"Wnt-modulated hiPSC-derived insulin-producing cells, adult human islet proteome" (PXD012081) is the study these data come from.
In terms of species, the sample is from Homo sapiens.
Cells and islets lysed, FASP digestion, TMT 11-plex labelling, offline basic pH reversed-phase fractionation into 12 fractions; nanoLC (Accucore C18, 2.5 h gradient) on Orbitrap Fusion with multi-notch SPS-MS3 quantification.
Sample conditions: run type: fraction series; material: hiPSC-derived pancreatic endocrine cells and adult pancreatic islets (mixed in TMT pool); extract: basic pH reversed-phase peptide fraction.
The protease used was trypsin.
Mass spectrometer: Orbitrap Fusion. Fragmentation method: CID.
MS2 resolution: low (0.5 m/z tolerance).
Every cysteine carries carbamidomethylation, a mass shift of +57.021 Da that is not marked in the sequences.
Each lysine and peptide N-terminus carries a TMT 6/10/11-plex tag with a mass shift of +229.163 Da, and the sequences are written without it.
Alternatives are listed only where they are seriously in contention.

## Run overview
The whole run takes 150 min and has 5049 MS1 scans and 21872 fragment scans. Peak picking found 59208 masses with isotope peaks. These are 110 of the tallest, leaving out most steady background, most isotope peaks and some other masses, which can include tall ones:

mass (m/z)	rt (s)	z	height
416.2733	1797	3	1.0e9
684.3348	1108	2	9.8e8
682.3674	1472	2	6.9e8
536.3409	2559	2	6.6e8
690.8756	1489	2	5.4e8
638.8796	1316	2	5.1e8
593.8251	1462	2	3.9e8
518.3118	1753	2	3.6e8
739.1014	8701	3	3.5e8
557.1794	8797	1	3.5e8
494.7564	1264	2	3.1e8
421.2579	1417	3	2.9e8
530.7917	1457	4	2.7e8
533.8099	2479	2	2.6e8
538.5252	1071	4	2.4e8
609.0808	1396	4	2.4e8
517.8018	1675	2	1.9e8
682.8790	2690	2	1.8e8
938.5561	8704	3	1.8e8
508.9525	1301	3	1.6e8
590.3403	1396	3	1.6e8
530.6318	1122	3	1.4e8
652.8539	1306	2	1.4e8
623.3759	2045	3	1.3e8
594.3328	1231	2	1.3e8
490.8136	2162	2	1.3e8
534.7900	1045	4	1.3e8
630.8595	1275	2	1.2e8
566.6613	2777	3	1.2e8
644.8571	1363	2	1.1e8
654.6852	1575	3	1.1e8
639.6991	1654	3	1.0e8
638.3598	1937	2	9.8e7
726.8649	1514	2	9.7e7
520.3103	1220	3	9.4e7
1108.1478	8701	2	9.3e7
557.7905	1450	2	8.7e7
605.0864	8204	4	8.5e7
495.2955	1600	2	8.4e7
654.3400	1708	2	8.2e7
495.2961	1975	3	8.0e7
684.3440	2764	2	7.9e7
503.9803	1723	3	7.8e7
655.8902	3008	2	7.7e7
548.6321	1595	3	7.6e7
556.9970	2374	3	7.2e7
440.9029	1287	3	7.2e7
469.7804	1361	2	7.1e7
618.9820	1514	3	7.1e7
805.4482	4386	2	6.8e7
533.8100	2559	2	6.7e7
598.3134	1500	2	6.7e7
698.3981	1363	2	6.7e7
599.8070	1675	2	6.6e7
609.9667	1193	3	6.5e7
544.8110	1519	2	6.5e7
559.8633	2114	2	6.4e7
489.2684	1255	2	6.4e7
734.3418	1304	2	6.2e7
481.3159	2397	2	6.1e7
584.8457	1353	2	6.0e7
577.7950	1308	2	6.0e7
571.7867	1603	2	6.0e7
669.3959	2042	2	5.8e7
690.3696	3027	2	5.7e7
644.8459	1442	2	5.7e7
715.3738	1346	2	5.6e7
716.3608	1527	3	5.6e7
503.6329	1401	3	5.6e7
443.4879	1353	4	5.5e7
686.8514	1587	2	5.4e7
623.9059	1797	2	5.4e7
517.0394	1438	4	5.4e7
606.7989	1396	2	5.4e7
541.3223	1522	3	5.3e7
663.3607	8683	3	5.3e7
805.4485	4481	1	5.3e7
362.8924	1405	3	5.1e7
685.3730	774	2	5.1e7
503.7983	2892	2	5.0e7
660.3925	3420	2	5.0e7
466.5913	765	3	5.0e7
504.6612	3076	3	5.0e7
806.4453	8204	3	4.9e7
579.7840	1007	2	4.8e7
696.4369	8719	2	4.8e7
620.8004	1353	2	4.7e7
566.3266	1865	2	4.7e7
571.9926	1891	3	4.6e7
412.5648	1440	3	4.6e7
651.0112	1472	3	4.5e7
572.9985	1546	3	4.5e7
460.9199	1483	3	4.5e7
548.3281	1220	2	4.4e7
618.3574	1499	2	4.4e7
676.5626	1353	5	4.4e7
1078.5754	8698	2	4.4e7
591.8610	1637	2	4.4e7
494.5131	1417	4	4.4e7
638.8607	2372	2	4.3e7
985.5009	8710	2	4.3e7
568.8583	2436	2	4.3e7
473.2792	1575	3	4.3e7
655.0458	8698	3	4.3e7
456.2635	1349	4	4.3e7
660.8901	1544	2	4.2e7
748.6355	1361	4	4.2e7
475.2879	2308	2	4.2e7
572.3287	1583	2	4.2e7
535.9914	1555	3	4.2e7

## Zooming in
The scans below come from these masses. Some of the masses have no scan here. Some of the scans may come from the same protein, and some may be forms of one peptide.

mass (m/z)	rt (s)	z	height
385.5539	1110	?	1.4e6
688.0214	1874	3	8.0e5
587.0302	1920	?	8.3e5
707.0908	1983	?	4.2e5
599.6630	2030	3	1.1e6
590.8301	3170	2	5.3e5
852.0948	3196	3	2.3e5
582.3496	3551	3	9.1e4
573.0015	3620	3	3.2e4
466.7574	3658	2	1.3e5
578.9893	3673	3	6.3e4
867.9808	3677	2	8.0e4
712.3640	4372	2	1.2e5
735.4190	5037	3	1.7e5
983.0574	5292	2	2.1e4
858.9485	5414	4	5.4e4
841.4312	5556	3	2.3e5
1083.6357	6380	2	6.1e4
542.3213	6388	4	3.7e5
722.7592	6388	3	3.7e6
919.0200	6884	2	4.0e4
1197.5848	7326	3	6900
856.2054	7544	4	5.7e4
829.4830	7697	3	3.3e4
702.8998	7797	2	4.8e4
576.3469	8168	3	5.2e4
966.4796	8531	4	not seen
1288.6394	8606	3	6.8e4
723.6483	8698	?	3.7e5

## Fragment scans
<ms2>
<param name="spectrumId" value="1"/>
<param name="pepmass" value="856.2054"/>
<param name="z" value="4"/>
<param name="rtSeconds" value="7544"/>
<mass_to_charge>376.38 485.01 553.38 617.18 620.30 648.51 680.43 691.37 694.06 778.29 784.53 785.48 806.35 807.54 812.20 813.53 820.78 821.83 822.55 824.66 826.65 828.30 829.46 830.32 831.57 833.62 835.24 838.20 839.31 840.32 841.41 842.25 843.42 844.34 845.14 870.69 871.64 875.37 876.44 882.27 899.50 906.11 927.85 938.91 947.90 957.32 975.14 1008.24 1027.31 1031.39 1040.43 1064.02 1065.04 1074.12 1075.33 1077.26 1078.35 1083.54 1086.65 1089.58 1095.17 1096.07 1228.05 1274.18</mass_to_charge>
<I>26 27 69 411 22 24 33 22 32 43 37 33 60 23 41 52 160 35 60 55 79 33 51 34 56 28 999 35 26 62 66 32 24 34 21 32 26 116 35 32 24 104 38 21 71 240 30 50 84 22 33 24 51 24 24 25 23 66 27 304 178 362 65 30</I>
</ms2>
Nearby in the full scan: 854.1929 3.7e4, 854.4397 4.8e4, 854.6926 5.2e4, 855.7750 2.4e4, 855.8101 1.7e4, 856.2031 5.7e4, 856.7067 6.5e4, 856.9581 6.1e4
Fragment annotation:
y5: 553.38
y7: 778.29
y8: 875.37
y9(2+): 617.18
y16(2+): 1064.02
y24(3+): 1027.31
b12(2+): 841.41
b13(2+): 906.11
b16(2+): 1095.17
b17(2+): 1274.18
b20(3+): 957.32
y8 iso1: 876.44
Peptide call: LGPWERPTELCLETYDKPPQPPPSR - near certain
From: Keratinocyte differentiation factor 1 (KDF1, Q8NAX2) (or a close relative)

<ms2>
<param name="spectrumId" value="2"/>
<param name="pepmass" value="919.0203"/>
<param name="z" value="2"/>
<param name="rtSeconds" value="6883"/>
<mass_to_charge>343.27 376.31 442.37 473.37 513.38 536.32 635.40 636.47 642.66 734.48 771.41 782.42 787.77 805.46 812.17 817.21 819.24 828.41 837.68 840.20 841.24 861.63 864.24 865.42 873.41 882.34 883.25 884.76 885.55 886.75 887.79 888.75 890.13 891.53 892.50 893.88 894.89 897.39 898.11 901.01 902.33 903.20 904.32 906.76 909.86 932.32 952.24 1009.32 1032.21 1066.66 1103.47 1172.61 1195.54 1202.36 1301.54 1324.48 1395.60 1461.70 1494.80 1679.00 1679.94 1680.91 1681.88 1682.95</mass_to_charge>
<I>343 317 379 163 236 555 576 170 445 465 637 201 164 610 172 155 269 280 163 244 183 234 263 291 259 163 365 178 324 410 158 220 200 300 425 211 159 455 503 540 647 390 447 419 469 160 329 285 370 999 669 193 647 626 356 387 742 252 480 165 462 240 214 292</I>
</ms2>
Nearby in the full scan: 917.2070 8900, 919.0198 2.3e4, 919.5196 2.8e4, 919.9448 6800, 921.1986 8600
Fragment annotation:
y1: 376.31
y2: 536.32
y3: 635.40
y4: 734.48
y5: 805.46
y7: 1009.32
y8: 1066.66
y9: 1195.54
y10: 1324.48
y11: 1395.60
y12: 1494.80
b1: 343.27
b2: 442.37
b3: 513.38
b5: 771.41
b6: 828.41
b7: 885.55
b9: 1103.47
b11: 1301.54
b12: 1461.70
parent-H2O(2+): 909.86
y3 iso1: 636.47
Peptide call: LVAEEGGFAVVCK - near certain
From: Lysine-specific demethylase 5B (KDM5B, Q9UGL1)

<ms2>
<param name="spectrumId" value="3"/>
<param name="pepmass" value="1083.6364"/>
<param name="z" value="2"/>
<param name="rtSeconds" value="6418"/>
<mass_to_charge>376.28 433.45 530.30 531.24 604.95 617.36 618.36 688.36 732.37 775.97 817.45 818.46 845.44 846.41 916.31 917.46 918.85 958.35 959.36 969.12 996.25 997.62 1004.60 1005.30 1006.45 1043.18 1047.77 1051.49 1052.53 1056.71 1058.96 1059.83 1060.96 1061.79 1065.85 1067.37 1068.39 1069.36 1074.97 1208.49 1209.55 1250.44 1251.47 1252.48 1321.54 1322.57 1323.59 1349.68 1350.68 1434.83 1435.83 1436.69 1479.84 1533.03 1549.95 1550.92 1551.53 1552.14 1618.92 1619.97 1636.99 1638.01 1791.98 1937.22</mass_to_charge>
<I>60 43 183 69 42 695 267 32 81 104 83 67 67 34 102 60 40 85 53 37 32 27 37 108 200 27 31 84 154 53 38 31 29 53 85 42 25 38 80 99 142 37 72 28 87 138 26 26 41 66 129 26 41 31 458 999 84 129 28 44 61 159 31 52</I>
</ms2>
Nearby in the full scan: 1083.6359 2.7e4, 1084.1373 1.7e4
Fragment annotation:
y1: 376.28
y2: 433.45
y3: 530.30
y4: 617.36
y5: 732.37
y6: 845.44
y7: 958.35
y9: 1250.44
y10: 1349.68
b2: 688.36
b3: 817.45
b4: 916.31
b6: 1208.49
b7: 1321.54
b8: 1434.83
b9: 1549.95
b10: 1636.99
b10-H2O: 1618.92
b10-NH3: 1619.97
a5: 1051.49
y3 iso1: 531.24
y4 iso1: 618.36
y6 iso1: 846.41
b4 iso1: 917.46
y7 iso1: 959.36
Peptide call: TKEVYELLDSPGK - near certain
From: Bifunctional phosphoribosylaminoimidazole carboxylase/phosphoribosylaminoimidazole succinocarboxamide synthetase (PAICS, P22234)

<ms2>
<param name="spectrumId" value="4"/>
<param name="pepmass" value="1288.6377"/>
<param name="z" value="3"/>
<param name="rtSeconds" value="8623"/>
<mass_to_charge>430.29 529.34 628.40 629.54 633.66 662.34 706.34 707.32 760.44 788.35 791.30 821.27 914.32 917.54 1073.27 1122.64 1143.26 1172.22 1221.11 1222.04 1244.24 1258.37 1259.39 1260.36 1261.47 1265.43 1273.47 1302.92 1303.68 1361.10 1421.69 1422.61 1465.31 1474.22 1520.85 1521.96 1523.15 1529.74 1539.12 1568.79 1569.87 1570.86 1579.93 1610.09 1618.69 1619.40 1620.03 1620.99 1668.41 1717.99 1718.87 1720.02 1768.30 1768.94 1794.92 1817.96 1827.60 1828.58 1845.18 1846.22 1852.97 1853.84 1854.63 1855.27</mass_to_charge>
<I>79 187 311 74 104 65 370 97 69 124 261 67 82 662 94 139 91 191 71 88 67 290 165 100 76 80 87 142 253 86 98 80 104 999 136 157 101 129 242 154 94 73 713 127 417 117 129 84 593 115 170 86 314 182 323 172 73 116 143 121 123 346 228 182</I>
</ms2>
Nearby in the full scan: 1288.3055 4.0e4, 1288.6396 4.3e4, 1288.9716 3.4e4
Fragment annotation:
y6: 706.34
y7: 821.27
y12: 1568.79
y20(2+): 1222.04
y21(2+): 1303.68
y22(2+): 1361.10
y24(2+): 1474.22
y25(2+): 1539.12
y26(2+): 1618.69
y27(2+): 1668.41
y28(2+): 1717.99
y29(2+): 1768.30
b2: 430.29
b3: 529.34
b4: 628.40
b5: 788.35
b6: 917.54
b10: 1421.69
b11: 1520.85
b13: 1718.87
b24(2+): 1579.93
b28(2+): 1794.92
b29(2+): 1845.18
y24-H2O(2+): 1465.31
y25-H2O(2+): 1529.74
a5: 760.44
b4 iso1: 629.54
y6 iso1: 707.32
b10 iso1: 1422.61
y12 iso1: 1569.87
b13 iso1: 1720.02
Peptide call: VTVVCEPEDYVVVSTEMQ(deam)SSESKDTSLETR - likely
From: Bifunctional purine biosynthesis protein ATIC (ATIC, P31939), if the peptide is right

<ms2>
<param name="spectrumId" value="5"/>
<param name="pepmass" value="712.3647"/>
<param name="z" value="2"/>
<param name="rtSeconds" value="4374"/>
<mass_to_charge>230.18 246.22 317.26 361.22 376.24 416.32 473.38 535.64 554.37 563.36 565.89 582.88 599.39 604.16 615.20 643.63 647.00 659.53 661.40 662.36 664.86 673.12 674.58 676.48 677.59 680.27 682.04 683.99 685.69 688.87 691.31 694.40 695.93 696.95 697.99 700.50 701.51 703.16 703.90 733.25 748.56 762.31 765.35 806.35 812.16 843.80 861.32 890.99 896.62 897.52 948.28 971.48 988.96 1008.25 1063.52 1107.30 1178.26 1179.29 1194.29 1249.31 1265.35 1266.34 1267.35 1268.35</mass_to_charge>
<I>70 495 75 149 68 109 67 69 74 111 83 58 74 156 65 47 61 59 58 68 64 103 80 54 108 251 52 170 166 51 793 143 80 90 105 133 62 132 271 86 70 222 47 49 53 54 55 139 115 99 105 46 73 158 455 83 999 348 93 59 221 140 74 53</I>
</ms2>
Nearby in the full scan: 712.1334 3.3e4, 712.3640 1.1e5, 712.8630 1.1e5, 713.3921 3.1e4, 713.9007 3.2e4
Fragment annotation: none
Peptide call: none found

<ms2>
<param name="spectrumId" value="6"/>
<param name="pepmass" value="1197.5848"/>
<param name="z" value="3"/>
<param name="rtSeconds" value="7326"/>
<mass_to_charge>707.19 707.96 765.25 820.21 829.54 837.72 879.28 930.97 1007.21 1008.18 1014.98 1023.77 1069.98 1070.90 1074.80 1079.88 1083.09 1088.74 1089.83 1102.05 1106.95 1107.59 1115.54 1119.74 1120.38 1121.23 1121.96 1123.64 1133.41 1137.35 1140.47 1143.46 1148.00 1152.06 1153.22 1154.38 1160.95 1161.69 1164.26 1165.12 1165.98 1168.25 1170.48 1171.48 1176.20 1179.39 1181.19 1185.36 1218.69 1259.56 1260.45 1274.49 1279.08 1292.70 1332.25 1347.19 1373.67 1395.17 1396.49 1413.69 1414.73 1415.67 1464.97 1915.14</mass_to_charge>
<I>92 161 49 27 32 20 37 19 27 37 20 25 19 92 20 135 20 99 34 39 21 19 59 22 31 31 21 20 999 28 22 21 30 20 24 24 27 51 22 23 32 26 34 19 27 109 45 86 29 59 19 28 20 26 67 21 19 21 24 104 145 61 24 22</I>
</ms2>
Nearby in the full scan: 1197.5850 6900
Fragment annotation: none
Peptide call: unassigned

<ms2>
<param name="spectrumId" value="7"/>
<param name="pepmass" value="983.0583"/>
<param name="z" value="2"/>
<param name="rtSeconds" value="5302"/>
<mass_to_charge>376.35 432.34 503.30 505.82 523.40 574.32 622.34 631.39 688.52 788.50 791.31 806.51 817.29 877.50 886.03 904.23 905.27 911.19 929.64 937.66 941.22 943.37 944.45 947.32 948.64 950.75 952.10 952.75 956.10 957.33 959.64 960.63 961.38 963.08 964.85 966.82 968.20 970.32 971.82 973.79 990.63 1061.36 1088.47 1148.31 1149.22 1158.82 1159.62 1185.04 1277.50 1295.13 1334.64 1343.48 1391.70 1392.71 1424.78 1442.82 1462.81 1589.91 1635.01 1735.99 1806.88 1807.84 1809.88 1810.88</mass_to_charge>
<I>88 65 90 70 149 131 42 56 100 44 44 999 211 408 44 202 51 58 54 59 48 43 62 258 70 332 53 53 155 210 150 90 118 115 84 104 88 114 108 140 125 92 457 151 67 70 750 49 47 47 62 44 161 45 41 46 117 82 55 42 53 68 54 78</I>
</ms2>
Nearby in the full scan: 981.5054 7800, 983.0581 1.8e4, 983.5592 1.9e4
Fragment annotation:
y1: 376.35
y2: 523.40
y3: 622.34
y5: 806.51
y6: 877.50
y7: 990.63
y8: 1061.36
y11: 1334.64
y12: 1391.70
y13: 1462.81
y15: 1635.01
b2: 432.34
b3: 503.30
b4: 574.32
b5: 631.39
b6: 688.52
b7: 817.29
b8: 904.23
b10: 1088.47
b11: 1159.62
b13: 1343.48
b14: 1442.82
b15: 1589.91
y5-H2O: 788.50
b9-H2O: 957.33
b14-H2O: 1424.78
b8 iso1: 905.27
y12 iso1: 1392.71
Peptide call: TTAAGGESALAPSVFK - near certain
From: Microtubule-associated protein 2 (MAP2, P11137)

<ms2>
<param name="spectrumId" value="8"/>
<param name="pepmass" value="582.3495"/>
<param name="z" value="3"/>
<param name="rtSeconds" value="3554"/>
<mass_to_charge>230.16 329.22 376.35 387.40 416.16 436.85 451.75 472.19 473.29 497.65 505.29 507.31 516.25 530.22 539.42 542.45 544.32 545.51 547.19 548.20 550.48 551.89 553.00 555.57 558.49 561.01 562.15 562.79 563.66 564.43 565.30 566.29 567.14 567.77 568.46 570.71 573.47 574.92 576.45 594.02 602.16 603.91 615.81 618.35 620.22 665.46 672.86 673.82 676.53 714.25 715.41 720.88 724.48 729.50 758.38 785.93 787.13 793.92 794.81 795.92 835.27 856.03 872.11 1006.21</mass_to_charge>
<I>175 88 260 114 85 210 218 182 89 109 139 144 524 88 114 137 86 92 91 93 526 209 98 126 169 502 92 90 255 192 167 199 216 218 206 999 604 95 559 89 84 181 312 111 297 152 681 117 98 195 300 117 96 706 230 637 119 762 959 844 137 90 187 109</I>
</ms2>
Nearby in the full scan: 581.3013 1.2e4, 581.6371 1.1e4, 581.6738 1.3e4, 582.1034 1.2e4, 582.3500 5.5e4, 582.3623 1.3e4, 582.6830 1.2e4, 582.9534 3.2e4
Fragment annotation:
y9(2+): 665.46
y10(2+): 715.41
b2: 416.16
b3(2+): 387.40
b4(2+): 451.75
b5(2+): 516.25
b6(2+): 551.89
b7(2+): 615.81
b8(2+): 672.86
b9(2+): 729.50
b10(2+): 785.93
parent-H2O(3+): 576.45
Peptide call: SVKEEAQNLIR - near certain
From: ATP-dependent DNA helicase Q5 (RECQL5, O94762)

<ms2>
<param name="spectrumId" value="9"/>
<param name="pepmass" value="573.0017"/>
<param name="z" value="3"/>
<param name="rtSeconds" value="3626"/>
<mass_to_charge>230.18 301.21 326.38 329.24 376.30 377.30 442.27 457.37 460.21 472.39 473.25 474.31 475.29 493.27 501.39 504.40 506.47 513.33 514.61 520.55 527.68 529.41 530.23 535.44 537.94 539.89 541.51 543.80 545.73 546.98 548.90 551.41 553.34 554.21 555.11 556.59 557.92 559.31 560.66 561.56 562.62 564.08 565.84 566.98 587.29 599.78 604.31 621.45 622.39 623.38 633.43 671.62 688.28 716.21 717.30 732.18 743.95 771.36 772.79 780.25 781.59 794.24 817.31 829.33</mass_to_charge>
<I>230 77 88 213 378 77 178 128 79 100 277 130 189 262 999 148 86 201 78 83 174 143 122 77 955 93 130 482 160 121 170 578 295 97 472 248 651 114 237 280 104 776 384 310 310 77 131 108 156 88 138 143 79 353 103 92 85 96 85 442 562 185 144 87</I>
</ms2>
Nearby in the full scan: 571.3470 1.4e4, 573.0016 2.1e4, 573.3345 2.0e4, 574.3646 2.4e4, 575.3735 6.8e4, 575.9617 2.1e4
Fragment annotation:
y1: 376.30
y2: 475.29
y3: 604.31
y6(2+): 501.39
y7(2+): 565.84
b2: 472.39
b3: 587.29
b4: 716.21
b5: 829.33
b6(2+): 493.27
b9(2+): 671.62
a3: 559.31
y1 iso1: 377.30
b4 iso1: 717.30
Peptide call: LEDELRQEVK - near certain
From: Kinesin-like protein KIF14 (KIF14, Q15058)

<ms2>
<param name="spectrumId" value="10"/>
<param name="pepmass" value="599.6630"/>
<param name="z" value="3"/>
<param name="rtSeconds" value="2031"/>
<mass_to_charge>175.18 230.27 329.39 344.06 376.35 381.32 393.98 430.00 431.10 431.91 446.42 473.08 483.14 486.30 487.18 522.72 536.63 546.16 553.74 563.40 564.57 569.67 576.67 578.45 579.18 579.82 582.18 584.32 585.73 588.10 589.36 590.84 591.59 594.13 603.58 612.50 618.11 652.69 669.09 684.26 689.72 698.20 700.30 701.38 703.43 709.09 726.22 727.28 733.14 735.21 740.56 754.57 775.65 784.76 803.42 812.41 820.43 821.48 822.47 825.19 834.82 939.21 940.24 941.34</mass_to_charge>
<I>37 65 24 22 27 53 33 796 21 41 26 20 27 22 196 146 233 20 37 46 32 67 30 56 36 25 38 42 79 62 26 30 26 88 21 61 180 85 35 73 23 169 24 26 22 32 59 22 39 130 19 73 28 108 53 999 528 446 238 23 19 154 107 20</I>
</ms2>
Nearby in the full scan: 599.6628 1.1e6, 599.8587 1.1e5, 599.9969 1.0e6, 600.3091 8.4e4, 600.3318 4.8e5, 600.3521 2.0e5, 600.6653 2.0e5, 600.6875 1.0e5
Fragment annotation:
y1: 175.18
y4: 563.40
y7: 939.21
y10(2+): 735.21
b4(2+): 430.00
b5(2+): 487.18
b6(2+): 536.63
b7(2+): 618.11
b8(2+): 698.20
b9(2+): 754.57
b10(2+): 812.41
y7 iso1: 940.24
Peptide call: VKGN(deam)NVYCLDR - very likely or VKGNN(deam)VYCLDR - long shot
From: Coatomer subunit alpha (COPA, P53621)

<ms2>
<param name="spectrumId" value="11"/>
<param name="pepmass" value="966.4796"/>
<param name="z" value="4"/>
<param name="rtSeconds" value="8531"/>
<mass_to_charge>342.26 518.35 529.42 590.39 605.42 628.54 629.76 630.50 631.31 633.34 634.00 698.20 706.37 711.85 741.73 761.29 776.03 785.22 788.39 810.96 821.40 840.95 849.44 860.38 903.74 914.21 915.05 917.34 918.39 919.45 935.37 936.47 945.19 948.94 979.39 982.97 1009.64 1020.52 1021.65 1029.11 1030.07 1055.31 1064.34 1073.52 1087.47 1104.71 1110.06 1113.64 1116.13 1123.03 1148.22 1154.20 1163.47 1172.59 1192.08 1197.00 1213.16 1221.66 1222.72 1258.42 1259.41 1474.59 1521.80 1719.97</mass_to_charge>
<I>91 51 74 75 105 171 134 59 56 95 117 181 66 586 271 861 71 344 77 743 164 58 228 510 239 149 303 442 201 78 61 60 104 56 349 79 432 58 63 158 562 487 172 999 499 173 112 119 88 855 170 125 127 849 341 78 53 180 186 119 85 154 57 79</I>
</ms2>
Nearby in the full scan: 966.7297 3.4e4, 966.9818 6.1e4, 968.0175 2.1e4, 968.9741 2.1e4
Fragment annotation:
y4: 518.35
y5: 605.42
y6: 706.37
y7: 821.40
y9(2+): 633.34
y10(2+): 698.20
y11(2+): 741.73
y12(2+): 785.22
y15(2+): 979.39
y18(2+): 1123.03
y20(2+): 1221.66
y24(3+): 982.97
b3: 529.42
b4: 628.54
b5: 788.39
b6: 917.34
b9: 1258.42
b14(2+): 903.74
b18(2+): 1148.22
b23(2+): 1521.80
y18-H2O(2+): 1113.64
b15-H2O(2+): 945.19
b16-H2O(2+): 1009.64
y19-H2O(2+) or y19-NH3(2+): 1163.47
b6 iso1: 918.39
b9 iso1: 1259.41
Peptide call: VTVVCEPEDYVVVSTEMQSSESKDTSLETR - near certain
From: Bifunctional purine biosynthesis protein ATIC (ATIC, P31939)

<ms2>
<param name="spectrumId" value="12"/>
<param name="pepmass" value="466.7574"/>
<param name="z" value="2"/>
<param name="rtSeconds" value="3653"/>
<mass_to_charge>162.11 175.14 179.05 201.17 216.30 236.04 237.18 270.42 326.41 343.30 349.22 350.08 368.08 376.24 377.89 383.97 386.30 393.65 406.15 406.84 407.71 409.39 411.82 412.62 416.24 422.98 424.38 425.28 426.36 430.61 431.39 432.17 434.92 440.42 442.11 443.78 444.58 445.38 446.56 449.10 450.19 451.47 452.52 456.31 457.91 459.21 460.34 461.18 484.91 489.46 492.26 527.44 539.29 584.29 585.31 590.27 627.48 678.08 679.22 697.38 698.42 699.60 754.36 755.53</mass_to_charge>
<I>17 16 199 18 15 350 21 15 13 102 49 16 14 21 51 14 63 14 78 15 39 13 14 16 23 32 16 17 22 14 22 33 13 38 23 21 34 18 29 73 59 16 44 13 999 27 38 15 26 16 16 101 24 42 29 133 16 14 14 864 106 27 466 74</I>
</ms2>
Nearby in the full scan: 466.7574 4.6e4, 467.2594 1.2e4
Fragment annotation:
y1: 179.05
y2: 236.04
y3: 349.22
y4: 406.15
y6: 590.27
b1: 343.30
b2: 440.42
b3: 527.44
b4: 584.29
b5: 697.38
b6: 754.36
parent-H2O(2+): 457.91
y3 iso1: 350.08
b5 iso1: 698.42
b6 iso1: 755.53
Peptide call: LPSGLGC - near certain
From: Bifunctional phosphoribosylaminoimidazole carboxylase/phosphoribosylaminoimidazole succinocarboxamide synthetase (PAICS, P22234)

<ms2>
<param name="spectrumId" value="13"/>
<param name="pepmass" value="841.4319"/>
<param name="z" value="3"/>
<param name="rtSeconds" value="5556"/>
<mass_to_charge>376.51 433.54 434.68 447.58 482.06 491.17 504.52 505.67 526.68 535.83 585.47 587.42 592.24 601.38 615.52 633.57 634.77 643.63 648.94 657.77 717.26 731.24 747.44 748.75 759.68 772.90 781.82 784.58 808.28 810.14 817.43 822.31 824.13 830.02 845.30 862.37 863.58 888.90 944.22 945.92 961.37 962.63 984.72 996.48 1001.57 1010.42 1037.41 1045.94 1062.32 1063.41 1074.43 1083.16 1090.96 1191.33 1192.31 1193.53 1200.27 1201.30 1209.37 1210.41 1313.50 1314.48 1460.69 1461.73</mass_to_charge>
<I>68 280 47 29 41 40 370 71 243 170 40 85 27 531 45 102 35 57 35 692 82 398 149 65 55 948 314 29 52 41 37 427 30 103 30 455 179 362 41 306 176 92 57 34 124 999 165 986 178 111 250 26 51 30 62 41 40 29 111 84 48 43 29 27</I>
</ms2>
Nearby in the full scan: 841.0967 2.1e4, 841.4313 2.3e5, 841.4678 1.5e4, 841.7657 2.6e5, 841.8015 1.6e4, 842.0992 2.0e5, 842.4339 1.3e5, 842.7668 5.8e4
Fragment annotation:
y3: 504.52
y4: 633.57
y5: 747.44
y6: 862.37
y7: 961.37
y8: 1062.32
y9: 1209.37
b10: 1313.50
b10(2+): 657.77
b11: 1460.69
b11(2+): 731.24
b12(2+): 781.82
b14(2+): 888.90
b15(2+): 945.92
b16(2+): 1010.42
b17(2+): 1045.94
b18(2+): 1074.43
y6-NH3: 845.30
y3 iso1: 505.67
y4 iso1: 634.77
y8 iso1: 1063.41
y9 iso1: 1210.41
b10 iso1: 1314.48
b11 iso1: 1461.73
Peptide call: MHSPQTSAMLFTVDNEAGK - near certain
From: Alanine--tRNA ligase, cytoplasmic (AARS1, P49588)

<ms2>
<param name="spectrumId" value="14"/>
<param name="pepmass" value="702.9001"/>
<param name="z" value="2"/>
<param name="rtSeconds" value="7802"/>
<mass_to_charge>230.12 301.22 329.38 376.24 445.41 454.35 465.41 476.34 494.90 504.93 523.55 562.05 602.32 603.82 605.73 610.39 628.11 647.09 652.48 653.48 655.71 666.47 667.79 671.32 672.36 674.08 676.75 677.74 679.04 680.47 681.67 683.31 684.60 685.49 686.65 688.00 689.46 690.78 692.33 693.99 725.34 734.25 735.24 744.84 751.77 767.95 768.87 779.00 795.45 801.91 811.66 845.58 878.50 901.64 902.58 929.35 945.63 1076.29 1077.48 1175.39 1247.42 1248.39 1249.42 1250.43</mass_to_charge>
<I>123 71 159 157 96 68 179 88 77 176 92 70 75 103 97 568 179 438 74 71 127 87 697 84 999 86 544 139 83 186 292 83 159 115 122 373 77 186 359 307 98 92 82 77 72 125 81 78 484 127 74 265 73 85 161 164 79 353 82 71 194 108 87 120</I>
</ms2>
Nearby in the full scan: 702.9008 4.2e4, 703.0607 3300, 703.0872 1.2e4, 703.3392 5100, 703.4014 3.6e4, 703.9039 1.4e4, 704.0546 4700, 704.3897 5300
Fragment annotation:
y1: 376.24
y2: 523.55
y3: 610.39
y4: 725.34
y6: 929.35
y6(2+): 465.41
y7: 1076.29
b1: 329.38
b2: 476.34
b4: 680.47
b5: 795.45
a1: 301.22
a4: 652.48
parent-H2O(2+): 693.99
y7 iso1: 1077.48
Peptide call: VFGFDSFK - near certain
From: ATP-dependent DNA helicase Q5 (RECQL5, O94762)

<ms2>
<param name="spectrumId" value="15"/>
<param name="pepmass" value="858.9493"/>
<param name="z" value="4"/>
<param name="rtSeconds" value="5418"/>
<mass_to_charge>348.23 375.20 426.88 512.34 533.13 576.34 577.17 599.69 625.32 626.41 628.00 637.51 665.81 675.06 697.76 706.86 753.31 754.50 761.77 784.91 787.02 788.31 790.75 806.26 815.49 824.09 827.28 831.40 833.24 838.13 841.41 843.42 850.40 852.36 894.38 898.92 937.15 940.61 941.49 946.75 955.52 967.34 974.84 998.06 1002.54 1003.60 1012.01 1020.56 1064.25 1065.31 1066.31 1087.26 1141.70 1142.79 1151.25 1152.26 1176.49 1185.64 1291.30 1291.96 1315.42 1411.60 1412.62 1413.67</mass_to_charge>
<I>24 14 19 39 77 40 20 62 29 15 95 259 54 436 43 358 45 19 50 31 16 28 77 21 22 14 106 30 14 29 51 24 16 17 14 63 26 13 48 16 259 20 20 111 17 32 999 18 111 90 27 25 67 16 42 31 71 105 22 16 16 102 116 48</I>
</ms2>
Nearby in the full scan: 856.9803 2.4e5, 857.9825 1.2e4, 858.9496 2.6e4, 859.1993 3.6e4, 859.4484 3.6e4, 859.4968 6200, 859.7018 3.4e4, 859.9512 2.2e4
Fragment annotation:
y4: 512.34
y5: 625.32
y6: 753.31
y9: 1064.25
y10(2+): 576.34
y12: 1411.60
y16(3+): 628.00
b12(2+): 841.41
b15(2+): 1012.01
b15(3+): 675.06
b17(2+): 1141.70
b20(2+): 1291.30
y5 iso1: 626.41
y6 iso1: 754.50
y9 iso1: 1065.31
Peptide call: RPEIPTEQSREENLIPYSPDVQIHAER - near certain
From: ER membrane protein complex subunit 1 (EMC1, Q8N766)

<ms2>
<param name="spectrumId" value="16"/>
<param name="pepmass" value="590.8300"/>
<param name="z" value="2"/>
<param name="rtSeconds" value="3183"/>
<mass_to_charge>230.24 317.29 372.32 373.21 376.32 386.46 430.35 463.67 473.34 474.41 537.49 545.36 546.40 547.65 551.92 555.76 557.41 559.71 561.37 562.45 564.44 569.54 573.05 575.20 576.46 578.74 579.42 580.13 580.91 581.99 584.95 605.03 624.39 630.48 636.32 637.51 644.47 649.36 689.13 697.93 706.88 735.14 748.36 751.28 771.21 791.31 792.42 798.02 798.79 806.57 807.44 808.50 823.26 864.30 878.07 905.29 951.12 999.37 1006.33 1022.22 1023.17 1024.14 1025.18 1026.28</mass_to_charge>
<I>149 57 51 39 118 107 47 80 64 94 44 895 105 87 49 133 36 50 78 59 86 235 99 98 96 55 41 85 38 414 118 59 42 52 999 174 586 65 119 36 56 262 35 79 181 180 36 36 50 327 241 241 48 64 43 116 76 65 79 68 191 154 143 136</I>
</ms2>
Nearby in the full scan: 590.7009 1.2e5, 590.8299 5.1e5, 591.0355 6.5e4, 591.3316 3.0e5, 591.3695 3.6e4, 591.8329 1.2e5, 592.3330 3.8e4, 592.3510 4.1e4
Fragment annotation:
y5: 636.32
y6: 751.28
y6(2+): 376.32
y7: 864.30
b1: 317.29
b2: 430.35
b3: 545.36
b4: 644.47
b5: 791.31
b6: 905.29
b7: 1006.33
y3-H2O: 372.32
parent-H2O(2+): 581.99
b3 iso1: 546.40
y5 iso1: 637.51
b5 iso1: 792.42
Peptide call: SIDVFNTR - near certain
From: Protogenin (PRTG, Q2VWP7)

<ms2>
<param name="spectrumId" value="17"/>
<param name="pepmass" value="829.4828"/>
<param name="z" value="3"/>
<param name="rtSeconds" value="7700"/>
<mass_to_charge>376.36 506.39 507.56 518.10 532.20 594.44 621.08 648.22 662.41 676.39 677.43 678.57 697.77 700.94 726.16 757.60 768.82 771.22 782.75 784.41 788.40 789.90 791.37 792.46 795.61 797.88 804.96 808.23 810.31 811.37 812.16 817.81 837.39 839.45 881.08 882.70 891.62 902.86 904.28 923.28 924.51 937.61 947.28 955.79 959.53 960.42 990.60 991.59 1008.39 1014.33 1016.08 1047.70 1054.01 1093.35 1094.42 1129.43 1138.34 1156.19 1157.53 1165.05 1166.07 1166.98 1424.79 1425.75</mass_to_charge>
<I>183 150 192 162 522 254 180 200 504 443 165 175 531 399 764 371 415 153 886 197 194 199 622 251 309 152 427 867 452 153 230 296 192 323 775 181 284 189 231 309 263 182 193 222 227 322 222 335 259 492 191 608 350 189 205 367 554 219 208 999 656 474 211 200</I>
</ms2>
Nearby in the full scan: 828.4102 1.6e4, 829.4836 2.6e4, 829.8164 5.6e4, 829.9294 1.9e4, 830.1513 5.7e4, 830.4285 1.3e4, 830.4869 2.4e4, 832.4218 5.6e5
Fragment annotation:
y1: 376.36
y2: 507.56
y3: 594.44
y5: 810.31
y6: 923.28
y11: 1424.79
y12(2+): 891.62
y13(2+): 955.79
y15(2+): 1047.70
b2: 506.39
b5(2+): 532.20
b8(2+): 697.77
b9(2+): 726.16
b10(2+): 782.75
b11(2+): 839.45
b13(2+): 947.28
b14(2+): 990.60
b12(2+) or y12-H2O(2+): 882.70
y5 iso1: 811.37
y11 iso1: 1425.75
Peptide call: YLAQKPYAGILSESMK - near certain
From: Ectopic P granules protein 5 homolog (EPG5, Q9HCE0)

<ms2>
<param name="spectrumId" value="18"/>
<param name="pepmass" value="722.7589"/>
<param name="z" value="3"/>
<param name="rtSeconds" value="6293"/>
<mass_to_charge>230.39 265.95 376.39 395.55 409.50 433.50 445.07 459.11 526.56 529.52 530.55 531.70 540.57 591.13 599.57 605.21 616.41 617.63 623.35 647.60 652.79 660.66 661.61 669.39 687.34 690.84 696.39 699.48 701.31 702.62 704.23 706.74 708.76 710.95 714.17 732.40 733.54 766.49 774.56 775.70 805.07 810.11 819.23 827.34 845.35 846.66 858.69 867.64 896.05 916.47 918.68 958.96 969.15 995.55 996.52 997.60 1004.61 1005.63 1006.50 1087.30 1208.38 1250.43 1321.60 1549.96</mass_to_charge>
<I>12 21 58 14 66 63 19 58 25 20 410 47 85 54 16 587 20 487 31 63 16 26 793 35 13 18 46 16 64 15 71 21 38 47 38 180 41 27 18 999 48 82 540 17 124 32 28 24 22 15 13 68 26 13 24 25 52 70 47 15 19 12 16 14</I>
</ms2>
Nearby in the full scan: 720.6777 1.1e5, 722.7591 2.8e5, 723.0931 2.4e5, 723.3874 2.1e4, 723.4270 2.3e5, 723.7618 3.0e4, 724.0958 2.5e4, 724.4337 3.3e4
The same neutral mass as scan 3, in a different charge state, but 2 min earlier. The peaks in common include scan 3's y1, y2, y3, y4, y5 and y6.
Fragment annotation:
y1: 376.39
y2: 433.50
y3: 530.55
y3(2+): 265.95
y4: 617.63
y5: 732.40
y6: 845.35
b3(2+): 409.50
b4(2+): 459.11
b5(2+): 540.57
b6(2+): 605.21
b7(2+): 661.61
b9(2+): 775.70
b10(2+): 819.23
b11(2+): 867.64
b12(2+): 896.05
b10-H2O(2+): 810.11
b11-H2O(2+): 858.69
a2: 660.66
y3 iso1: 531.70
y5 iso1: 733.54
Peptide call: TKEVYELLDSPGK - near certain
From: Bifunctional phosphoribosylaminoimidazole carboxylase/phosphoribosylaminoimidazole succinocarboxamide synthetase (PAICS, P22234)

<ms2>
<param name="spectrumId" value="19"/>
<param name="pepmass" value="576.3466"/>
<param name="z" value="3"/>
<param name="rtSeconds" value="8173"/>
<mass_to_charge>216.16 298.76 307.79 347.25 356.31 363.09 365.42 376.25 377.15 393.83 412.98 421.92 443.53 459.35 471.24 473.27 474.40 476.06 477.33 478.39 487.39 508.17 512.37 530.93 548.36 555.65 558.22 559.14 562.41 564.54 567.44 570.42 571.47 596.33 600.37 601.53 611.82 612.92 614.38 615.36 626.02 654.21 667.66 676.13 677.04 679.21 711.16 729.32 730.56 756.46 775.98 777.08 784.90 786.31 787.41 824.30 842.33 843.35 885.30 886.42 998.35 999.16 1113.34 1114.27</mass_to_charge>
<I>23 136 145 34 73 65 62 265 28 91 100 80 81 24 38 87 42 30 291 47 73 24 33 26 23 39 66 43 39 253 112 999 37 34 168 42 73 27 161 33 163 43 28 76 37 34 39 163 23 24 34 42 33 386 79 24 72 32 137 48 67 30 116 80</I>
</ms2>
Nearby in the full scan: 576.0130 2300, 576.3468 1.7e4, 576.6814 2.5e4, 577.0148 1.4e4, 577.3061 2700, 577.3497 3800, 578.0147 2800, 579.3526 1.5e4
Fragment annotation:
y1: 376.25
y2: 477.33
y3: 614.38
y3(2+): 307.79
y4: 729.32
y5: 842.33
y5(2+): 421.92
y6(2+): 471.24
y7(2+): 564.54
b3: 487.39
b4: 600.37
b5: 786.31
b5(2+): 393.83
b6: 885.30
b6(2+): 443.53
b9(2+): 626.02
y3-H2O: 596.33
y5-H2O(2+): 412.98
parent-H2O(3+): 570.42
y1 iso1: 377.15
y2 iso1: 478.39
b4 iso1: 601.53
y3 iso1: 615.36
b5 iso1: 787.41
y5 iso1: 843.35
b6 iso1: 886.42
Peptide call: GSLLWVLDHTK - near certain
From: DNA mismatch repair protein Msh3 (MSH3, P20585)

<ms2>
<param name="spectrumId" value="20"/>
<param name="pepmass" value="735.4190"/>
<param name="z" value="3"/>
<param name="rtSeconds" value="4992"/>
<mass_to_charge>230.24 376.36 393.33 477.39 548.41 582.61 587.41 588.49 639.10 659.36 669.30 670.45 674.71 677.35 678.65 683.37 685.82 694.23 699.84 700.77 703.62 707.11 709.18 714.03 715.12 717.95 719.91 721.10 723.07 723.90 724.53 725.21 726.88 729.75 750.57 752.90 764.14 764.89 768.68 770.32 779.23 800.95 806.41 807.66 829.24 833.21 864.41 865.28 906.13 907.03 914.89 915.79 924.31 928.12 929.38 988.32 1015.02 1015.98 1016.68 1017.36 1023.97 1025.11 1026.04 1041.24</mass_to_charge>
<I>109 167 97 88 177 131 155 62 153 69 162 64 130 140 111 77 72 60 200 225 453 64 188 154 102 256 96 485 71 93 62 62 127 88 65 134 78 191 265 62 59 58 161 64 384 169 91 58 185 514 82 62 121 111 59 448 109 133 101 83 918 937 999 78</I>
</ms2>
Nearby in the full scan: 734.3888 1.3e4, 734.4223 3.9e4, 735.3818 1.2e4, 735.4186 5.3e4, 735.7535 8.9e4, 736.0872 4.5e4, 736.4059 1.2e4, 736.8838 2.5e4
Fragment annotation:
y1: 376.36
y2: 477.39
y3: 548.41
y4: 677.35
y5: 806.41
y6(2+): 582.61
y7(2+): 639.10
y8(2+): 674.71
y9(2+): 717.95
y10(2+): 768.68
y11(2+): 833.21
b1: 393.33
b3: 669.30
b4: 770.32
b8(2+): 699.84
b9(2+): 764.89
b10(2+): 829.24
b11(2+): 864.41
b12(2+): 914.89
y4-H2O: 659.36
b12-H2O(2+): 906.13
b3 iso1: 670.45
Peptide call: YFETSALKEEATK - near certain
From: Microtubule-associated protein 2 (MAP2, P11137)

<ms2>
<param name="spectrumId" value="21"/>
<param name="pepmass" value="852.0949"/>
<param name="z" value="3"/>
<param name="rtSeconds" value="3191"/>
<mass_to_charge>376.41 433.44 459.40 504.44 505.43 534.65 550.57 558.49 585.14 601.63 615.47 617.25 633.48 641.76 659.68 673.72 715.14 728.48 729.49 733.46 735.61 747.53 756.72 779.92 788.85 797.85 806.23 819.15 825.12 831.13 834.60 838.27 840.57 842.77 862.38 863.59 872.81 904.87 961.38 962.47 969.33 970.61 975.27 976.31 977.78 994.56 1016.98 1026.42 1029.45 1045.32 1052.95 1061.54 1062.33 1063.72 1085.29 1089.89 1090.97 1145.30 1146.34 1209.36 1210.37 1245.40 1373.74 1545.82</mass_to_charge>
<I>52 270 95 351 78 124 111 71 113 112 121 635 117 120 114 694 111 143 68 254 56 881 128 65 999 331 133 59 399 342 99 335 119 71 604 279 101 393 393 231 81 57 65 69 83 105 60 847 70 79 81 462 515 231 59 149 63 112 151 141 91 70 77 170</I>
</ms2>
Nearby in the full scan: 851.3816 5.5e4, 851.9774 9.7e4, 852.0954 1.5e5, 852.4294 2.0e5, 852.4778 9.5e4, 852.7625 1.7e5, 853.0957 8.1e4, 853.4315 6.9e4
Relative to scan 13, the neutral mass is about 31.99 Da heavier. Shared peaks include scan 13's y3, y4, y5, y6, y8 and y9. Shifted by that mass, divided by the ion's charge: that scan's b10(2+) to 673.72, b12(2+) to 797.85, b14(2+) to 904.87, b16(2+) to 1026.42, b17(2+) to 1061.54.
Fragment annotation:
y1: 376.41
y2: 433.44
y3: 504.44
y4: 633.48
y5: 747.53
y6: 862.38
y8: 1062.33
y9: 1209.36
y11(2+): 735.61
y16(2+): 977.78
b8: 1085.29
b9(2+): 617.25
b10(2+): 673.72
b12(2+): 797.85
b14(2+): 904.87
b16(2+): 1026.42
b17(2+): 1061.54
b16-H2O(2+): 1016.98
y7 or b15(2+): 961.38
b17-NH3(2+) or b17-H2O(2+): 1052.95
b18(2+) or y18(2+): 1089.89
y3 iso1: 505.43
y9 iso1: 1210.37
Peptide call: M(ox)HSPQTSAM(ox)LFTVDNEAGK - near certain
From: Alanine--tRNA ligase, cytoplasmic (AARS1, P49588)

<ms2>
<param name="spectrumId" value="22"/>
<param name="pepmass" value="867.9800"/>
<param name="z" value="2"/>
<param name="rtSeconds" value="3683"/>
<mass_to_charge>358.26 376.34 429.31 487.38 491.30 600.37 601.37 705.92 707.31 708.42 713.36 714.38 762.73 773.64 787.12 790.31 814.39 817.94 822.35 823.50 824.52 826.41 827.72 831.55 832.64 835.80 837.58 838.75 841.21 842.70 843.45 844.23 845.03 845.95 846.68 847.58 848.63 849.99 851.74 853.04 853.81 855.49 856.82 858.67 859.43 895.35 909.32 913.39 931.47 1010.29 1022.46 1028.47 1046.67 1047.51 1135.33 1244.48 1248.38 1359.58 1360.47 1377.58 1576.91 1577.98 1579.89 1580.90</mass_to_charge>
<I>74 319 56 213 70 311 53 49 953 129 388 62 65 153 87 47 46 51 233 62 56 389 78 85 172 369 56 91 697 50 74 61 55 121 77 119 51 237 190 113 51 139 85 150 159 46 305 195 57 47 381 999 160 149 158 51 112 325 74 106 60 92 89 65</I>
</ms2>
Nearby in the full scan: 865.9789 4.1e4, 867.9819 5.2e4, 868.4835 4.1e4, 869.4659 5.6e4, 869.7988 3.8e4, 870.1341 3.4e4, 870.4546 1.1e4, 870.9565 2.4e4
Fragment annotation:
y1: 376.34
y2: 491.30
y4: 707.31
y5: 822.35
y6: 909.32
y7: 1022.46
y10: 1377.58
b2: 487.38
b3: 600.37
b4: 713.36
b5: 826.41
b6: 913.39
b7: 1028.47
b9: 1244.48
b10: 1359.58
b6-H2O: 895.35
parent-H2O(2+): 858.67
b3 iso1: 601.37
y4 iso1: 708.42
b4 iso1: 714.38
y5 iso1: 823.50
b10 iso1: 1360.47
Peptide call: QELILSN(deam)SEDK - near certain
From: Coatomer subunit alpha (COPA, P53621)

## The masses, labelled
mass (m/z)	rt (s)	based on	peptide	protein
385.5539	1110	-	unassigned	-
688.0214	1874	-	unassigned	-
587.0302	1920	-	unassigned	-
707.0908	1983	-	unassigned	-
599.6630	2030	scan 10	VKGN(deam)NVYCLDR (site uncertain)	COPA
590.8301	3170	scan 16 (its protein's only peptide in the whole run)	SIDVFNTR	PRTG (rests on one peptide)
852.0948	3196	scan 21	M(ox)HSPQTSAM(ox)LFTVDNEAGK	AARS1
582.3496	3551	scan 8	SVKEEAQNLIR	RECQL5
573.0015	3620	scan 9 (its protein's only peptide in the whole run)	LEDELRQEVK	KIF14 (rests on one peptide)
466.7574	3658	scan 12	LPSGLGC	PAICS
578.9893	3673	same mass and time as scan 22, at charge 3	QELILSN(deam)SEDK	COPA
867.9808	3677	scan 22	QELILSN(deam)SEDK	COPA
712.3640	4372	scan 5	unassigned	-
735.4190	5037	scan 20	YFETSALKEEATK	MAP2
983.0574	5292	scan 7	TTAAGGESALAPSVFK	MAP2
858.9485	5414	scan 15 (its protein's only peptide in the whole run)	RPEIPTEQSREENLIPYSPDVQIHAER	EMC1 (rests on one peptide)
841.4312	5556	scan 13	MHSPQTSAMLFTVDNEAGK	AARS1
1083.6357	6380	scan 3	TKEVYELLDSPGK	PAICS
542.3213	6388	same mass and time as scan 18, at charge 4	TKEVYELLDSPGK	PAICS
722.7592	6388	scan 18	TKEVYELLDSPGK	PAICS
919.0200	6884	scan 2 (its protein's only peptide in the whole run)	LVAEEGGFAVVCK	KDM5B (rests on one peptide)
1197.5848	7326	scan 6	unassigned	-
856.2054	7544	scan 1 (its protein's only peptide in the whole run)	LGPWERPTELCLETYDKPPQPPPSR	KDF1 (or a close relative) (rests on one peptide)
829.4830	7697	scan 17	YLAQKPYAGILSESMK	EPG5
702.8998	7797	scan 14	VFGFDSFK	RECQL5
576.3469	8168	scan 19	GSLLWVLDHTK	MSH3
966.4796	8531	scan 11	VTVVCEPEDYVVVSTEMQSSESKDTSLETR	ATIC
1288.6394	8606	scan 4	VTVVCEPEDYVVVSTEMQ(deam)SSESKDTSLETR (uncertain)	ATIC, if the peptide is right
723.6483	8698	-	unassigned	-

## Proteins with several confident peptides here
- Scans 3, 12 and 18: 2 peptides of Bifunctional phosphoribosylaminoimidazole carboxylase/phosphoribosylaminoimidazole succinocarboxamide synthetase (PAICS, P22234). These scans cover residues 18-30 and 368-374 of its 425 residues.
- Scans 7 and 20: 2 peptides of Microtubule-associated protein 2 (MAP2, P11137). These scans cover residues 572-584 and 1506-1521 of its 1827 residues.
- Scans 8 and 14: 2 peptides of ATP-dependent DNA helicase Q5 (RECQL5, O94762). These scans cover residues 23-30 and 958-968 of its 991 residues.
- Scans 10 and 22: 2 peptides of Coatomer subunit alpha (COPA, P53621). These scans cover residues 261-271 and 573-583 of its 1224 residues.